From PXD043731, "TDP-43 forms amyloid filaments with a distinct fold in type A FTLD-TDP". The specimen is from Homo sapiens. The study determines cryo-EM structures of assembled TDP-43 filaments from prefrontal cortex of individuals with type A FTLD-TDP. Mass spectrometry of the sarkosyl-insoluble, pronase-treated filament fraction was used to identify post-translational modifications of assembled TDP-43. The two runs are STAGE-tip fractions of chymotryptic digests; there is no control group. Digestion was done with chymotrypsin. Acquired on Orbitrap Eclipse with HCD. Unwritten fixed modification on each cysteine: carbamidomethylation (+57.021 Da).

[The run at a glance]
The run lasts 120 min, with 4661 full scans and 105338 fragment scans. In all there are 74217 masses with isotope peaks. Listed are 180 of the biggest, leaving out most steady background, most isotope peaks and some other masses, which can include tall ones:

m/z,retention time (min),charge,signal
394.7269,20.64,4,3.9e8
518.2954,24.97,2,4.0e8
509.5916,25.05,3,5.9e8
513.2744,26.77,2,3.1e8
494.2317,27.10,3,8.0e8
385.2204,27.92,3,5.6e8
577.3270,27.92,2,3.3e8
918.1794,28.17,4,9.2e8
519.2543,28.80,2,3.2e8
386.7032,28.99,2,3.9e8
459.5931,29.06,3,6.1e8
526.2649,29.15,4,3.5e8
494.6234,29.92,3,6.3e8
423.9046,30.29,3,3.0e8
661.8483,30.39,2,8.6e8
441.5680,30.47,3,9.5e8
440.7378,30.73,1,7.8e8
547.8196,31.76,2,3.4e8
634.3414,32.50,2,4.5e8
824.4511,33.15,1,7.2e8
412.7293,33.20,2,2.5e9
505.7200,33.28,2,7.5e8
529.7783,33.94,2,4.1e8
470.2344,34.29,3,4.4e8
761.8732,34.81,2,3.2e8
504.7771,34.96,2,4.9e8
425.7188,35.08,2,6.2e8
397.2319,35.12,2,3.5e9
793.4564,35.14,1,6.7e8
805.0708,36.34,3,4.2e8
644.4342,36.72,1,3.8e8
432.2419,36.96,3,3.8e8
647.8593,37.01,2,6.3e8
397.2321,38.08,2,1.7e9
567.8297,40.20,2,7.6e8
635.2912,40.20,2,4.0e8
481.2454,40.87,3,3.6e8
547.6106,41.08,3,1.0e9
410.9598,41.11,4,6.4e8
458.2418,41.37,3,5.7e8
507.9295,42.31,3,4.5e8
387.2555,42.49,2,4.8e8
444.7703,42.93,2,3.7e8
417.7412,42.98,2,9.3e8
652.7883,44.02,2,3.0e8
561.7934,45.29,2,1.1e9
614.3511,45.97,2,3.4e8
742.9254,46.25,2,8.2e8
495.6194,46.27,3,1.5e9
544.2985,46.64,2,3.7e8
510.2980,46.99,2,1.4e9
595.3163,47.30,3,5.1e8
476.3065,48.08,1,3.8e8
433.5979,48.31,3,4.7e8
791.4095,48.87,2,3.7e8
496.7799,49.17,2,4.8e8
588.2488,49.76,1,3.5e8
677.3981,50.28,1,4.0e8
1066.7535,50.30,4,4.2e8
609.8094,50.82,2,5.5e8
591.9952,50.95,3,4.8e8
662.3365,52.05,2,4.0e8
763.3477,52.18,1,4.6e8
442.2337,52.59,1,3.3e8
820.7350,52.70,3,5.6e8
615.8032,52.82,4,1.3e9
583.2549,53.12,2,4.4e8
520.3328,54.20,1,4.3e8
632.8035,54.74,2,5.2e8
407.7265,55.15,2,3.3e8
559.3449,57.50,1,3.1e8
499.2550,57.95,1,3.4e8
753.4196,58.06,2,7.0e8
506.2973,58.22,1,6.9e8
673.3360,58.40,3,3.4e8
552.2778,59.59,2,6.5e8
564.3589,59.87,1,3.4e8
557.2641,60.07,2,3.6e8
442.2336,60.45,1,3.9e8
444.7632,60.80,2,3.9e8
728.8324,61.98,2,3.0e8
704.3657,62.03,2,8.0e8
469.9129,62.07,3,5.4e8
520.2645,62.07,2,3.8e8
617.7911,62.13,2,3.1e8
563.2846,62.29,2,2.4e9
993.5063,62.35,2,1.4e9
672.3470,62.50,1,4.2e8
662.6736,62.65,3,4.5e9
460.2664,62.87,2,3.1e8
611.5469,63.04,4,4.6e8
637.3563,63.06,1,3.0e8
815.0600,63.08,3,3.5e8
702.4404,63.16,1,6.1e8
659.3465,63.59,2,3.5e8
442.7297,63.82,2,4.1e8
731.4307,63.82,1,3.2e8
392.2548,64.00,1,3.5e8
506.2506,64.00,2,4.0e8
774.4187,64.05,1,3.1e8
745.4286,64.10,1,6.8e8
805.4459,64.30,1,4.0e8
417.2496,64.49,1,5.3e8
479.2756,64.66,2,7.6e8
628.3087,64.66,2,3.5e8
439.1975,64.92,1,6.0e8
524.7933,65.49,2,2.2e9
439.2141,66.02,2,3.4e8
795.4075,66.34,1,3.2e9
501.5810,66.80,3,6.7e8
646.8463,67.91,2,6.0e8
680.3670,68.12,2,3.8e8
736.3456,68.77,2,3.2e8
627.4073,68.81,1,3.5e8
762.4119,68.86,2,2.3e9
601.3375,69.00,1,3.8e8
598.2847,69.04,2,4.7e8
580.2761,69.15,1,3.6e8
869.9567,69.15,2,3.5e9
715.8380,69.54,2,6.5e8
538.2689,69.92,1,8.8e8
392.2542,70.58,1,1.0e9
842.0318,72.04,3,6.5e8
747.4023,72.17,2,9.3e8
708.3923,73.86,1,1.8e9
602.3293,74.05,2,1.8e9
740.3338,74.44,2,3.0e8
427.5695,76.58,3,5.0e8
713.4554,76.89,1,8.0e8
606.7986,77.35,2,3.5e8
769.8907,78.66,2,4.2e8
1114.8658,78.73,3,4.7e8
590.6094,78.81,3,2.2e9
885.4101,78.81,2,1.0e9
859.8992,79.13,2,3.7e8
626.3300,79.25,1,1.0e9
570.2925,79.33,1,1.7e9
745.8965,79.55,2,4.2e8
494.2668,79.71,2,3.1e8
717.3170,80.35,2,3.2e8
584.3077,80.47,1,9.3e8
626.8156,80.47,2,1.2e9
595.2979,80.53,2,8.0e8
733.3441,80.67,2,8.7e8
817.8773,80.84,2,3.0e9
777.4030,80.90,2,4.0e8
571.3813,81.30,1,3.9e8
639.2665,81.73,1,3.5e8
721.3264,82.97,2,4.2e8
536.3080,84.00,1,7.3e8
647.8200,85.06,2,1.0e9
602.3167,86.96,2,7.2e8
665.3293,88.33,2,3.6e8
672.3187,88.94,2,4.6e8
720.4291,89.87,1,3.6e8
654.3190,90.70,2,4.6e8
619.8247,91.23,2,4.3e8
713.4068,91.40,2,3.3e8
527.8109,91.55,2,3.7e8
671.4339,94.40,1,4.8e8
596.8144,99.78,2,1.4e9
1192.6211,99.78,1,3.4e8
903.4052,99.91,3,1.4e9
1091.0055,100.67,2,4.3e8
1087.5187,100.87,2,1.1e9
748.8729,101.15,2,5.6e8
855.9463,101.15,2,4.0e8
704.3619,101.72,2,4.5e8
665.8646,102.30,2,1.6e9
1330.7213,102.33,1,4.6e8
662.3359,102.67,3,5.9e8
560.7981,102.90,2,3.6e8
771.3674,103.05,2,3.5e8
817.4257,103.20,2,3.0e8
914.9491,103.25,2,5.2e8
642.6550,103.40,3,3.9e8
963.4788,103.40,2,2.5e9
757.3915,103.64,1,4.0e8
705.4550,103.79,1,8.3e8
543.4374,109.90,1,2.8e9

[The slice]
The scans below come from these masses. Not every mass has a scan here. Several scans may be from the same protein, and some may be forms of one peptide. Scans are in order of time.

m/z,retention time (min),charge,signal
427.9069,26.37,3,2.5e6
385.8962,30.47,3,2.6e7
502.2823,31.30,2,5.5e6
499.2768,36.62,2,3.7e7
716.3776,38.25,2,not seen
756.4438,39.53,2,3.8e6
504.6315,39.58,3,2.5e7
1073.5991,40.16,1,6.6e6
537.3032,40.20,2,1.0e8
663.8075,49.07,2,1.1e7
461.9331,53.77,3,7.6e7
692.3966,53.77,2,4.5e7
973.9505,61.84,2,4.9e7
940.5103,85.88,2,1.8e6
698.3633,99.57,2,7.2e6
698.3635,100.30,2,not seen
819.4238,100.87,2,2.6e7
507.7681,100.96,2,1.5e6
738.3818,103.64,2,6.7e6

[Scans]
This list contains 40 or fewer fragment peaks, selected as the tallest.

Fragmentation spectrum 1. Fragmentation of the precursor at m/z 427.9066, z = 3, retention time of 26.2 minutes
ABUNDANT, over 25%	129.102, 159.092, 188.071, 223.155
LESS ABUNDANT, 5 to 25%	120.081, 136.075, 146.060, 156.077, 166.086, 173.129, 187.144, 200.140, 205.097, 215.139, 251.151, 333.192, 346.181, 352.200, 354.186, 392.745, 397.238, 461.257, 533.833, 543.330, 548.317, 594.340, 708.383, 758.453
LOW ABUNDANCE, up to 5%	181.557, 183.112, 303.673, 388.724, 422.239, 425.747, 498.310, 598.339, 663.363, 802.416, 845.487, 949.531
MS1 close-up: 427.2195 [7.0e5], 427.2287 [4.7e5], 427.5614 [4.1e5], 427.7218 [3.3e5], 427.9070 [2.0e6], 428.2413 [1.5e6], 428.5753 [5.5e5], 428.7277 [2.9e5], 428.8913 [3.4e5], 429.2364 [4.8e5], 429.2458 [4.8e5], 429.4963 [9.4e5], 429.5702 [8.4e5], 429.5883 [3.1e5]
Peak annotations:
205.097  y1
333.192  y2
461.257  y4
802.416  y8
251.151  b2
352.200  b3
594.340  b6
708.383  b7
949.531  b10
346.181  b7-NH3^2
223.155  a2
422.239  prec-NH3^3
159.092  Imm-W
Best hit: HITKGGNIGAKW (secure)
Source protein: Peroxisomal multifunctional enzyme type 2 (HSD17B4, P51659)

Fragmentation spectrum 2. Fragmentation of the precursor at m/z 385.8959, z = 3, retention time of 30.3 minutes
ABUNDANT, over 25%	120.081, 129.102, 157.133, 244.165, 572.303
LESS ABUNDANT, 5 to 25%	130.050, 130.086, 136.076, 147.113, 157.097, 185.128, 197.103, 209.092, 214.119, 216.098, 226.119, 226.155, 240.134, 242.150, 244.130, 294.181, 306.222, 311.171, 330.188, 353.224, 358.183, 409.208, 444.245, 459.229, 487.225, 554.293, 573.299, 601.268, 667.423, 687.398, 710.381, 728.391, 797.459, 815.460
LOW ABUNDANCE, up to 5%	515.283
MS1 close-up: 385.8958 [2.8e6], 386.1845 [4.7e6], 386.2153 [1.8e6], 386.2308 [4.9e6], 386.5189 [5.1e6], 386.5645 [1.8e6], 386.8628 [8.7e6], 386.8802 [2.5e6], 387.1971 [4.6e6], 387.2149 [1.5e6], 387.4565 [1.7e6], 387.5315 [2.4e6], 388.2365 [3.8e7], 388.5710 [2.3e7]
Peak annotations:
147.113  y1
244.165  y2
687.398  y6
815.460  y8
185.128  b2
242.150  b3
129.102  y1-H2O
130.086  y1-NH3
226.155  y2-H2O
157.133  a2
214.119  internal GVG
216.098  internal GAS
444.245  internal SIKD
Best hit: ALGVGASIKDPK (secure)
Source protein: Peroxisomal multifunctional enzyme type 2 (HSD17B4, P51659)

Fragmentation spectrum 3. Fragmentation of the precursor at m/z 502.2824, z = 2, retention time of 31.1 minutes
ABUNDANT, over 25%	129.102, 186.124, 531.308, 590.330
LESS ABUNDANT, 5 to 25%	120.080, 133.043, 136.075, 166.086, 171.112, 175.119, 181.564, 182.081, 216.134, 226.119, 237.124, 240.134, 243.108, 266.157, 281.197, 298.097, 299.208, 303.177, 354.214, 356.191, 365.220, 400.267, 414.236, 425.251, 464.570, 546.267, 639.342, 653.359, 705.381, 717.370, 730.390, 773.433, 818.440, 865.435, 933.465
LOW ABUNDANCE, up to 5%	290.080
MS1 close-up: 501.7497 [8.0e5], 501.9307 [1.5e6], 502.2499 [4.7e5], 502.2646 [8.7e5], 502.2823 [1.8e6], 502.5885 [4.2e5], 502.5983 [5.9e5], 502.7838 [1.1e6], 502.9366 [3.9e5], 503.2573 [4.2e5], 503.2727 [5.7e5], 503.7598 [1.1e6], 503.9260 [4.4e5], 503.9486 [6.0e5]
Peak annotations:
166.086  y1
237.124  y2
365.220  y3
590.330  y5
818.440  y7
186.124  b2
299.208  b3
414.236  b4
639.342  b6
281.197  b3-H2O
354.214  internal PQK
425.251  internal PQKA
120.080  Imm-F
Best hit: GKLDPQKAF (secure)
Source protein: Peroxisomal multifunctional enzyme type 2 (HSD17B4, P51659)

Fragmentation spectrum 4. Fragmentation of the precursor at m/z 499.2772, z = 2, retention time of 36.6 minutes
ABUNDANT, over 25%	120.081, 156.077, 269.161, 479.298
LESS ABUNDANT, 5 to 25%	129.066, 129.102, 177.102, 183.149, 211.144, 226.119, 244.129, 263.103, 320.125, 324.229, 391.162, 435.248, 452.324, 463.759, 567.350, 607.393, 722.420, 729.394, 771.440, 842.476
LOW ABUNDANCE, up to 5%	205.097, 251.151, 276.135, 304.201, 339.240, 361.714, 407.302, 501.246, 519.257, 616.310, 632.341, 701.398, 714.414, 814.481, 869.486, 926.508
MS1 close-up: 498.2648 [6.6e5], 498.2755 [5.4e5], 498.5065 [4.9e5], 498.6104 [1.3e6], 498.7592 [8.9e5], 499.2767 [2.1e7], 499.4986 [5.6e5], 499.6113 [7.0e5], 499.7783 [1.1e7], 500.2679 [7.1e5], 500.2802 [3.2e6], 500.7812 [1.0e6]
Peak annotations:
156.077  y1
269.161  y2
479.298  y4
607.393  y5
304.201  y5^2
722.420  y6
361.714  y6^2
869.486  y7
435.248  y7^2
926.508  y8
463.759  y8^2
129.066  b2
276.135  b3
391.162  b4
519.257  b5
616.310  b6
729.394  b7
842.476  b8
251.151  y2-H2O
501.246  b5-H2O
701.398  a7
814.481  a8
177.102  internal GF-CO
183.149  internal PI-CO
205.097  internal GF
211.144  internal PI
244.129  internal DK
263.103  internal FD
320.125  internal GFD
324.229  internal PIL
339.240  internal KPI
452.324  internal KPIL
120.081  Imm-F
Best hit: AGFDKPILH (secure)
Source protein: Peroxisomal multifunctional enzyme type 2 (HSD17B4, P51659)

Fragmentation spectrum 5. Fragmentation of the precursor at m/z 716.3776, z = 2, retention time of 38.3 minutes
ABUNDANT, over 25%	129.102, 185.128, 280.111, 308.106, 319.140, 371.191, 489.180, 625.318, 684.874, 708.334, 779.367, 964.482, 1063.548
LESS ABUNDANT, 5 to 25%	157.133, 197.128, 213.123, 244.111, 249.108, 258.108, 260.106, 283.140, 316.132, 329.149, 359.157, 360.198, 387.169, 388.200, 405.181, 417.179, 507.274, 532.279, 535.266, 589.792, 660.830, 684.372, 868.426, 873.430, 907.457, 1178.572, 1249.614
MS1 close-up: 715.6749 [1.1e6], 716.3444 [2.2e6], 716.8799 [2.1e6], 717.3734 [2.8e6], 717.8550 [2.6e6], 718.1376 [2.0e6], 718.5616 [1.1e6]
Peak annotations:
249.108  y2
873.430  y8
359.157  y3-H2O
Best hit: AKPVYPGQTLQTE (outside chance)
Source protein: Peroxisomal multifunctional enzyme type 2 (HSD17B4, P51659), if the peptide is right

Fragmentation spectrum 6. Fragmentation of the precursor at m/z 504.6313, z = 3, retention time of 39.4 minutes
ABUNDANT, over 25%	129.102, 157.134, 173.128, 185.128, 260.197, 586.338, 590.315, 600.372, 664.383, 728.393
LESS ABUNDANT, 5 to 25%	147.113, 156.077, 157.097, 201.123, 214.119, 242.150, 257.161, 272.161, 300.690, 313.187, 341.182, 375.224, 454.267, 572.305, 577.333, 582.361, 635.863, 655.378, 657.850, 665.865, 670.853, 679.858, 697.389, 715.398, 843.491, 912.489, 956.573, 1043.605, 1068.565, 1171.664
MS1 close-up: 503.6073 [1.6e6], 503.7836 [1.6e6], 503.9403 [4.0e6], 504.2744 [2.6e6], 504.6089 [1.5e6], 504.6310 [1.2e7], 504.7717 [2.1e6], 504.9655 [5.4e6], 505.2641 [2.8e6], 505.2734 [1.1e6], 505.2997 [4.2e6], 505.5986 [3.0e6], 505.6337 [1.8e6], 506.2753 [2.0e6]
Compared with scan 2, this peptide measures about 356.21 Da heavier. The peaks in common include that scan's b2, b3 and y1. Moved by the same mass: that scan's y2 to 600.372 (y5 here), y6 to 1043.605 (y9 here), y8 to 1171.664 (y11 here).
Peak annotations:
147.113  y1
260.197  y2
375.224  y3
600.372  y5
300.690  y5^2
715.398  y6
843.491  y7
956.573  y8
1043.605  y9
1171.664  y11
586.338  y11^2
664.383  y13^2
185.128  b2
242.150  b3
129.102  y1-H2O
582.361  y5-H2O
697.389  y6-H2O
577.333  y11-H2O^2
655.378  y13-H2O^2
157.134  a2
157.097  internal GV
173.128  internal SI-CO
201.123  internal SI
214.119  internal GVG
272.161  internal ASI
341.182  internal KDP
454.267  internal IKDP
Best hit: ALGVGASIKDPKDLK (secure)
Source protein: Peroxisomal multifunctional enzyme type 2 (HSD17B4, P51659)

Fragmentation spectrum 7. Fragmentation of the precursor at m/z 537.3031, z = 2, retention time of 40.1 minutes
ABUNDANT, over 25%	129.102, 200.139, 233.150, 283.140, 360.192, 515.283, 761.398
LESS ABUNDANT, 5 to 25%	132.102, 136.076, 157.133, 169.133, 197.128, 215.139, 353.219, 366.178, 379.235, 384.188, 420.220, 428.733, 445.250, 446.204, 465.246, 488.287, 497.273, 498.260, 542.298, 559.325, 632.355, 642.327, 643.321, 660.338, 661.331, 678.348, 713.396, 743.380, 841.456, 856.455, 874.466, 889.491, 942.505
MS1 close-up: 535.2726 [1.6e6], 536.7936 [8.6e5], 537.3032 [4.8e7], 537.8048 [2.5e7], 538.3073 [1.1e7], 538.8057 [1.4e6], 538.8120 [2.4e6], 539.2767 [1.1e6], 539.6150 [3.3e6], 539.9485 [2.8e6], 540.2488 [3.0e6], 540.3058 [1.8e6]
Peak annotations:
132.102  y1
233.150  y2
515.283  y5
678.348  y6
874.466  y8
200.139  b2
559.325  b5
713.396  b7
841.456  b8
942.505  b9
215.139  y2-H2O
497.273  y5-H2O
498.260  y5-NH3
660.338  y6-H2O
856.455  y8-H2O
379.235  b4-NH3
542.298  b5-NH3
169.133  internal PV-CO
197.128  internal PV
283.140  internal PGQ
360.192  internal PVY
384.188  internal PGQT
446.204  internal YPGQ
488.287  internal KPVY
642.327  internal PVYPGQ
136.076  Imm-Y
Best hit: AKPVYPGQTL (secure)
Source protein: Peroxisomal multifunctional enzyme type 2 (HSD17B4, P51659)

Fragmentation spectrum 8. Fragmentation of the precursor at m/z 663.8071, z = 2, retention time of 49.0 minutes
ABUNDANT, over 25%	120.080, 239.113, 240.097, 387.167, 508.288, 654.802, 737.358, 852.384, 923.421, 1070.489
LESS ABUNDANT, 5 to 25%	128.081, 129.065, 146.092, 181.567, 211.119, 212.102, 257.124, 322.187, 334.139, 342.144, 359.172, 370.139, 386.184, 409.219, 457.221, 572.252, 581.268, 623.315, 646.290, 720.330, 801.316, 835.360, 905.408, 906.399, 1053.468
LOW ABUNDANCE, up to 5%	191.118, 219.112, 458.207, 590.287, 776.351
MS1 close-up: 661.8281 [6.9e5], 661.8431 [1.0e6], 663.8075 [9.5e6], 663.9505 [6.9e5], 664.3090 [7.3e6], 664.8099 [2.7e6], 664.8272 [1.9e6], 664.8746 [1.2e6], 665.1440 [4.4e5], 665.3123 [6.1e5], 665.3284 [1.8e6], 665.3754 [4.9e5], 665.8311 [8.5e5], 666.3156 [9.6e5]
Peak annotations:
322.187  y2
409.219  y3
508.288  y4
623.315  y5
737.358  y6
852.384  y7
923.421  y8
1070.489  y9
257.124  b2
581.268  b10^2
720.330  y6-NH3
835.360  y7-NH3
905.408  y8-H2O
906.399  y8-NH3
1053.468  y9-NH3
239.113  b2-H2O
240.097  b2-NH3
386.184  b3-H2O
387.167  b3-NH3
457.221  b4-H2O
458.207  b4-NH3
572.252  b5-H2O
801.316  b7-H2O
654.802  prec-H2O^2
191.118  internal FA-CO
219.112  internal FA
334.139  internal FAD
120.080  Imm-F
Best hit: QQFADNDVSRF (secure)
Source protein: Peroxisomal multifunctional enzyme type 2 (HSD17B4, P51659)

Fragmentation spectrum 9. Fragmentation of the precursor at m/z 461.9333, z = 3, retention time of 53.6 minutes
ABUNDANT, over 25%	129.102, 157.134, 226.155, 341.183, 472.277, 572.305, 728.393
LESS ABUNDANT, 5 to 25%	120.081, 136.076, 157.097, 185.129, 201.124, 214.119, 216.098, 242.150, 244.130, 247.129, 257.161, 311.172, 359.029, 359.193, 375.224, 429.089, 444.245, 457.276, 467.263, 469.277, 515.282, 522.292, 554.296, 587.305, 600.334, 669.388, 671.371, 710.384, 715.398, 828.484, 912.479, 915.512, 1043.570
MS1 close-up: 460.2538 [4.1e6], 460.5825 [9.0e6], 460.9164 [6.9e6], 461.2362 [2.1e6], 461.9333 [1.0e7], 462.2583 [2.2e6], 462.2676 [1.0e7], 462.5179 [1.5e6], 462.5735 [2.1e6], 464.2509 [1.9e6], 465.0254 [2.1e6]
Against scan 6, this peptide measures about 128.09 Da lighter. The peaks in common include that scan's b2 and b3. Shifted by that mass: scan 6's y3 to 247.129 (y2 here), y5 to 472.277 (y4 here), y6 to 587.305 (y5 here), y7 to 715.398 (y6 here), y8 to 828.484 (y7 here).
Peak annotations:
247.129  y2
375.224  y3
472.277  y4
587.305  y5
715.398  y6
828.484  y7
915.512  y8
1043.570  y10
522.292  y10^2
600.334  y12^2
185.129  b2
242.150  b3
469.277  b6
669.388  b8
157.134  a2
129.102  internal GV-CO
157.097  internal GV
201.124  internal SI
214.119  internal GVG
216.098  internal GAS
226.155  internal PK
244.130  internal KD
341.183  internal KDP
444.245  internal SIKD
Best hit: ALGVGASIKDPKDL (secure)
Source protein: Peroxisomal multifunctional enzyme type 2 (HSD17B4, P51659)

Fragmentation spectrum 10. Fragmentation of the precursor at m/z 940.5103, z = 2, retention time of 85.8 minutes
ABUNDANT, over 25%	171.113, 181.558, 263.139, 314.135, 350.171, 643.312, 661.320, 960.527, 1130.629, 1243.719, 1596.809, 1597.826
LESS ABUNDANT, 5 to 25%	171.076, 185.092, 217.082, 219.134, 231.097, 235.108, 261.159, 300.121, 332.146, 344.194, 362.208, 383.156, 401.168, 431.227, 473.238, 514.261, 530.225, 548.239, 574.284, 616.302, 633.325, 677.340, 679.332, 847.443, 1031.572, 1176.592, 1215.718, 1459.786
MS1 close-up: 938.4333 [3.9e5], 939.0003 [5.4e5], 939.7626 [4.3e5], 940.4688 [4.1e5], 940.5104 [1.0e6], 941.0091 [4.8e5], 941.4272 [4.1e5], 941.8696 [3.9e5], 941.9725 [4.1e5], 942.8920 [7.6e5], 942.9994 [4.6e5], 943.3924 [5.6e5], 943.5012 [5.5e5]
Peak annotations:
219.134  y2
1596.809  y15
171.113  b2
960.527  b9
1031.572  b10
1130.629  b11
1243.719  b12
1459.786  b14
1215.718  a12
677.340  internal PNRPPD
1597.826  y15 M+1
Best hit: VAIPNRPPDAVLTDTTSL (probable)
Source protein: Peroxisomal multifunctional enzyme type 2 (HSD17B4, P51659)

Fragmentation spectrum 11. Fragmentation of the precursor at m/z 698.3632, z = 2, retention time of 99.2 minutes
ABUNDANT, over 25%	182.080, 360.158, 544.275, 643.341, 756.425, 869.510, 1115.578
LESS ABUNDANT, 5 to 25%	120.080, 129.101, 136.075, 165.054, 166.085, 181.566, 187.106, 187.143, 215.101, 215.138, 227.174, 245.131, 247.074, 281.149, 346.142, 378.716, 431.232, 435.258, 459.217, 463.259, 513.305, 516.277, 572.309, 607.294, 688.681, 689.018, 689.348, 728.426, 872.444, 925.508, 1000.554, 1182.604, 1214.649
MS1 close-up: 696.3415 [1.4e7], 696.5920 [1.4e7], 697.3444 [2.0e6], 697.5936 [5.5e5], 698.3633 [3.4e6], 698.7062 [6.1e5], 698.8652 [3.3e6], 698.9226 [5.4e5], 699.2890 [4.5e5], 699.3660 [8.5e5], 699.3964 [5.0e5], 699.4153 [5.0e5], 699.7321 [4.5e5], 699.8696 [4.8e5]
Peak annotations:
182.080  y1
281.149  y2
544.275  b6
643.341  b7
756.425  b8
378.716  b8^2
869.510  b9
435.258  b9^2
1000.554  b10
1115.578  b11
1214.649  b12
516.277  a6
728.426  a8
187.106  internal DV-CO
215.101  internal DV
227.174  internal II
245.131  internal IM
247.074  internal MD
346.142  internal MDV
360.158  internal IMD
136.075  Imm-Y
Best hit: DKGSGVVIIMDVY (secure)
Source protein: Peroxisomal multifunctional enzyme type 2 (HSD17B4, P51659)

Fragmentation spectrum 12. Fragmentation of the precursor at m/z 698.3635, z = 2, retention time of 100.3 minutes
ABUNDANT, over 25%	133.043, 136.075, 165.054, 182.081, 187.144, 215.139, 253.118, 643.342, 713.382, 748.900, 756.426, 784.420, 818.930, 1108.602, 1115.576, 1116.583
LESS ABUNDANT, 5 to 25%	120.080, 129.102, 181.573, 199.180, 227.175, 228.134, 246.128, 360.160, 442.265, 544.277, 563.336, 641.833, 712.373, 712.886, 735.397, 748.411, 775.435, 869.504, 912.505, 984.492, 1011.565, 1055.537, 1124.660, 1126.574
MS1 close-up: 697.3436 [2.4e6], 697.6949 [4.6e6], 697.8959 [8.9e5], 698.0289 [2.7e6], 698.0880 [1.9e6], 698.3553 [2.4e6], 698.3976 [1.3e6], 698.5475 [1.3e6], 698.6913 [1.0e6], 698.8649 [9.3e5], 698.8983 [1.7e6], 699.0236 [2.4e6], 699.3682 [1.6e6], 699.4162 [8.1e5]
Same precursor as scan 11. Recurring here: scan 11's b6, b7, b8, b9, b11 and y1.
Peak annotations:
182.081  y1
544.277  b6
643.342  b7
756.426  b8
869.504  b9
1115.576  b11
360.160  internal IMD
136.075  Imm-Y
1116.583  b11 M+1
Best hit: DKGSGVVIIMDVY (secure)
Source protein: Peroxisomal multifunctional enzyme type 2 (HSD17B4, P51659)

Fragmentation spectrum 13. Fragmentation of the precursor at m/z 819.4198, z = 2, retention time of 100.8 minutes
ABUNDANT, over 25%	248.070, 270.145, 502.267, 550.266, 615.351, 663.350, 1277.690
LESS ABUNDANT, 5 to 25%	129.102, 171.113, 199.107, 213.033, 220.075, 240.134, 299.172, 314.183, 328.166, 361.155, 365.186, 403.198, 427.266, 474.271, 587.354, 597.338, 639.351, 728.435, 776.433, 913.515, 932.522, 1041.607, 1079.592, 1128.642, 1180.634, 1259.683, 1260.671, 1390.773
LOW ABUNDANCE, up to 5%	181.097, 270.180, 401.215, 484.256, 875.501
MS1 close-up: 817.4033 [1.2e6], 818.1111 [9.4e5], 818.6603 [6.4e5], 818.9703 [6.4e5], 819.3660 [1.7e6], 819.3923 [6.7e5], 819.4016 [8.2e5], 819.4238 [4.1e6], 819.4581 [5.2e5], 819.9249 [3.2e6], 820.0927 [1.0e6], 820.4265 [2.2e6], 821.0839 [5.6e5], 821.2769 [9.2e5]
Peak annotations:
365.186  y3
550.266  y5
663.350  y6
776.433  y7
875.501  y8
932.522  y9
1079.592  y10
1180.634  y11
1277.690  y12
639.351  y12^2
1390.773  y13
248.070  b2
361.155  b3
1259.683  y12-H2O
1260.671  y12-NH3
220.075  a2
171.113  internal IG
181.097  internal PT-H2O
199.107  internal PT
270.180  internal GVI
299.172  internal IGQ
314.183  internal GQK
401.215  internal GQKS
403.198  internal PTFG
427.266  internal IGQK
502.267  internal PTFGV
615.351  internal PTFGVI
Best hit: SCLPTFGVIIGQKSM (secure)
Source protein: Peroxisomal multifunctional enzyme type 2 (HSD17B4, P51659)

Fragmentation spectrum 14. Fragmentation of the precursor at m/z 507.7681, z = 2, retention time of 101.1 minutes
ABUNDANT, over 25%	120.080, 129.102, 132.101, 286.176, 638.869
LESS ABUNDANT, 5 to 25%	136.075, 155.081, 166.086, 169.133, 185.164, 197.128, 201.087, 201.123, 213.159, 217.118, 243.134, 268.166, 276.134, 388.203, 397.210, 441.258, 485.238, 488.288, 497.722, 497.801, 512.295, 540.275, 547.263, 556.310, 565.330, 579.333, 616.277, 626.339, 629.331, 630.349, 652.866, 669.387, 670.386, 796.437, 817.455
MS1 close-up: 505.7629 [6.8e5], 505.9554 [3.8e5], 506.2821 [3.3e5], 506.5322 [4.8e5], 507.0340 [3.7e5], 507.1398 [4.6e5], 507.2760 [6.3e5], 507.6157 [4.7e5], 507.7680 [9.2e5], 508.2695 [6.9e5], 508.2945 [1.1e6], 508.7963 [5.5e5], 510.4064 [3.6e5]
Peak annotations:
132.101  y1
286.176  y3
616.277  b7
268.166  y3-H2O
Best hit: MGGGLAEIPGL (favoured)
Source protein: Peroxisomal multifunctional enzyme type 2 (HSD17B4, P51659), if the peptide is right

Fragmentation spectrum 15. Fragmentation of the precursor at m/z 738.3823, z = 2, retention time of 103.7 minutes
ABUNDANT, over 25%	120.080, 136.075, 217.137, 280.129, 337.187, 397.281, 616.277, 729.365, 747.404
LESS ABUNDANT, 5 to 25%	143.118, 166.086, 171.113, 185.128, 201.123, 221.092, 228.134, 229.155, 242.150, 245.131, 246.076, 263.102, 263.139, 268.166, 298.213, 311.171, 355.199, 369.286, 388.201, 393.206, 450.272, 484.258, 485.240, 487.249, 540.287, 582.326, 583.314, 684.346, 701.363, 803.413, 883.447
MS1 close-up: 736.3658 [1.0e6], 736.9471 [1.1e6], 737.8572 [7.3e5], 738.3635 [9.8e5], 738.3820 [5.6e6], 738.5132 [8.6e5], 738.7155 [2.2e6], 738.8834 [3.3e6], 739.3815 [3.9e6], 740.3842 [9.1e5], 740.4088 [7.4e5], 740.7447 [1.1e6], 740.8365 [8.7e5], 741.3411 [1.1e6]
Peak annotations:
166.086  y1
280.129  y2
393.206  y3
747.404  y7
616.277  b7
729.365  b8
883.447  b10
263.102  y2-NH3
701.363  a8
228.134  internal GGL
242.150  internal GLA
268.166  internal IPG
355.199  internal PGLS
582.326  internal PGLSIN
120.080  Imm-F
Best hit: MGGGLAEIPGLSINF (probable)
Source protein: Peroxisomal multifunctional enzyme type 2 (HSD17B4, P51659)

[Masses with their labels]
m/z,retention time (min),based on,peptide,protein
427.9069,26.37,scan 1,HITKGGNIGAKW,HSD17B4
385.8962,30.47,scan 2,ALGVGASIKDPK,HSD17B4
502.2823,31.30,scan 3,GKLDPQKAF,HSD17B4
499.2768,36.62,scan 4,AGFDKPILH,HSD17B4
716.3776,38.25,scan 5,AKPVYPGQTLQTE (only a guess),"HSD17B4, if the peptide is right"
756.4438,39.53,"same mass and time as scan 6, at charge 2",ALGVGASIKDPKDLK,HSD17B4
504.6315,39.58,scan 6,ALGVGASIKDPKDLK,HSD17B4
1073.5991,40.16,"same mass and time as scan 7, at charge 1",AKPVYPGQTL,HSD17B4
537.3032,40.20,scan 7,AKPVYPGQTL,HSD17B4
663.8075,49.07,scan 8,QQFADNDVSRF,HSD17B4
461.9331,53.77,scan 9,ALGVGASIKDPKDL,HSD17B4
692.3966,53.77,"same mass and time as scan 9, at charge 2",ALGVGASIKDPKDL,HSD17B4
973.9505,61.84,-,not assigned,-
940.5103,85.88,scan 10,VAIPNRPPDAVLTDTTSL,HSD17B4
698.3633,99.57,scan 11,DKGSGVVIIMDVY,HSD17B4
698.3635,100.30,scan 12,DKGSGVVIIMDVY,HSD17B4
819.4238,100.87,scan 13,SCLPTFGVIIGQKSM,HSD17B4
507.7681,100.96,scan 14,MGGGLAEIPGL (uncertain),"HSD17B4, if the peptide is right"
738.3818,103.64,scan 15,MGGGLAEIPGLSINF,HSD17B4

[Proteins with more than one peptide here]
- Scans 1, 2, 3, 4, 6, 7, 8, 9, 10, 11, 12, 13 and 15: 12 peptides of Peroxisomal multifunctional enzyme type 2 (HSD17B4, P51659). These scans cover residues 348-362, 372-401, 434-446, 482-499, 524-532, 546-556, 564-573, 653-664 and 701-709 of its 736 residues. Scans 5 and 14 may belong here too.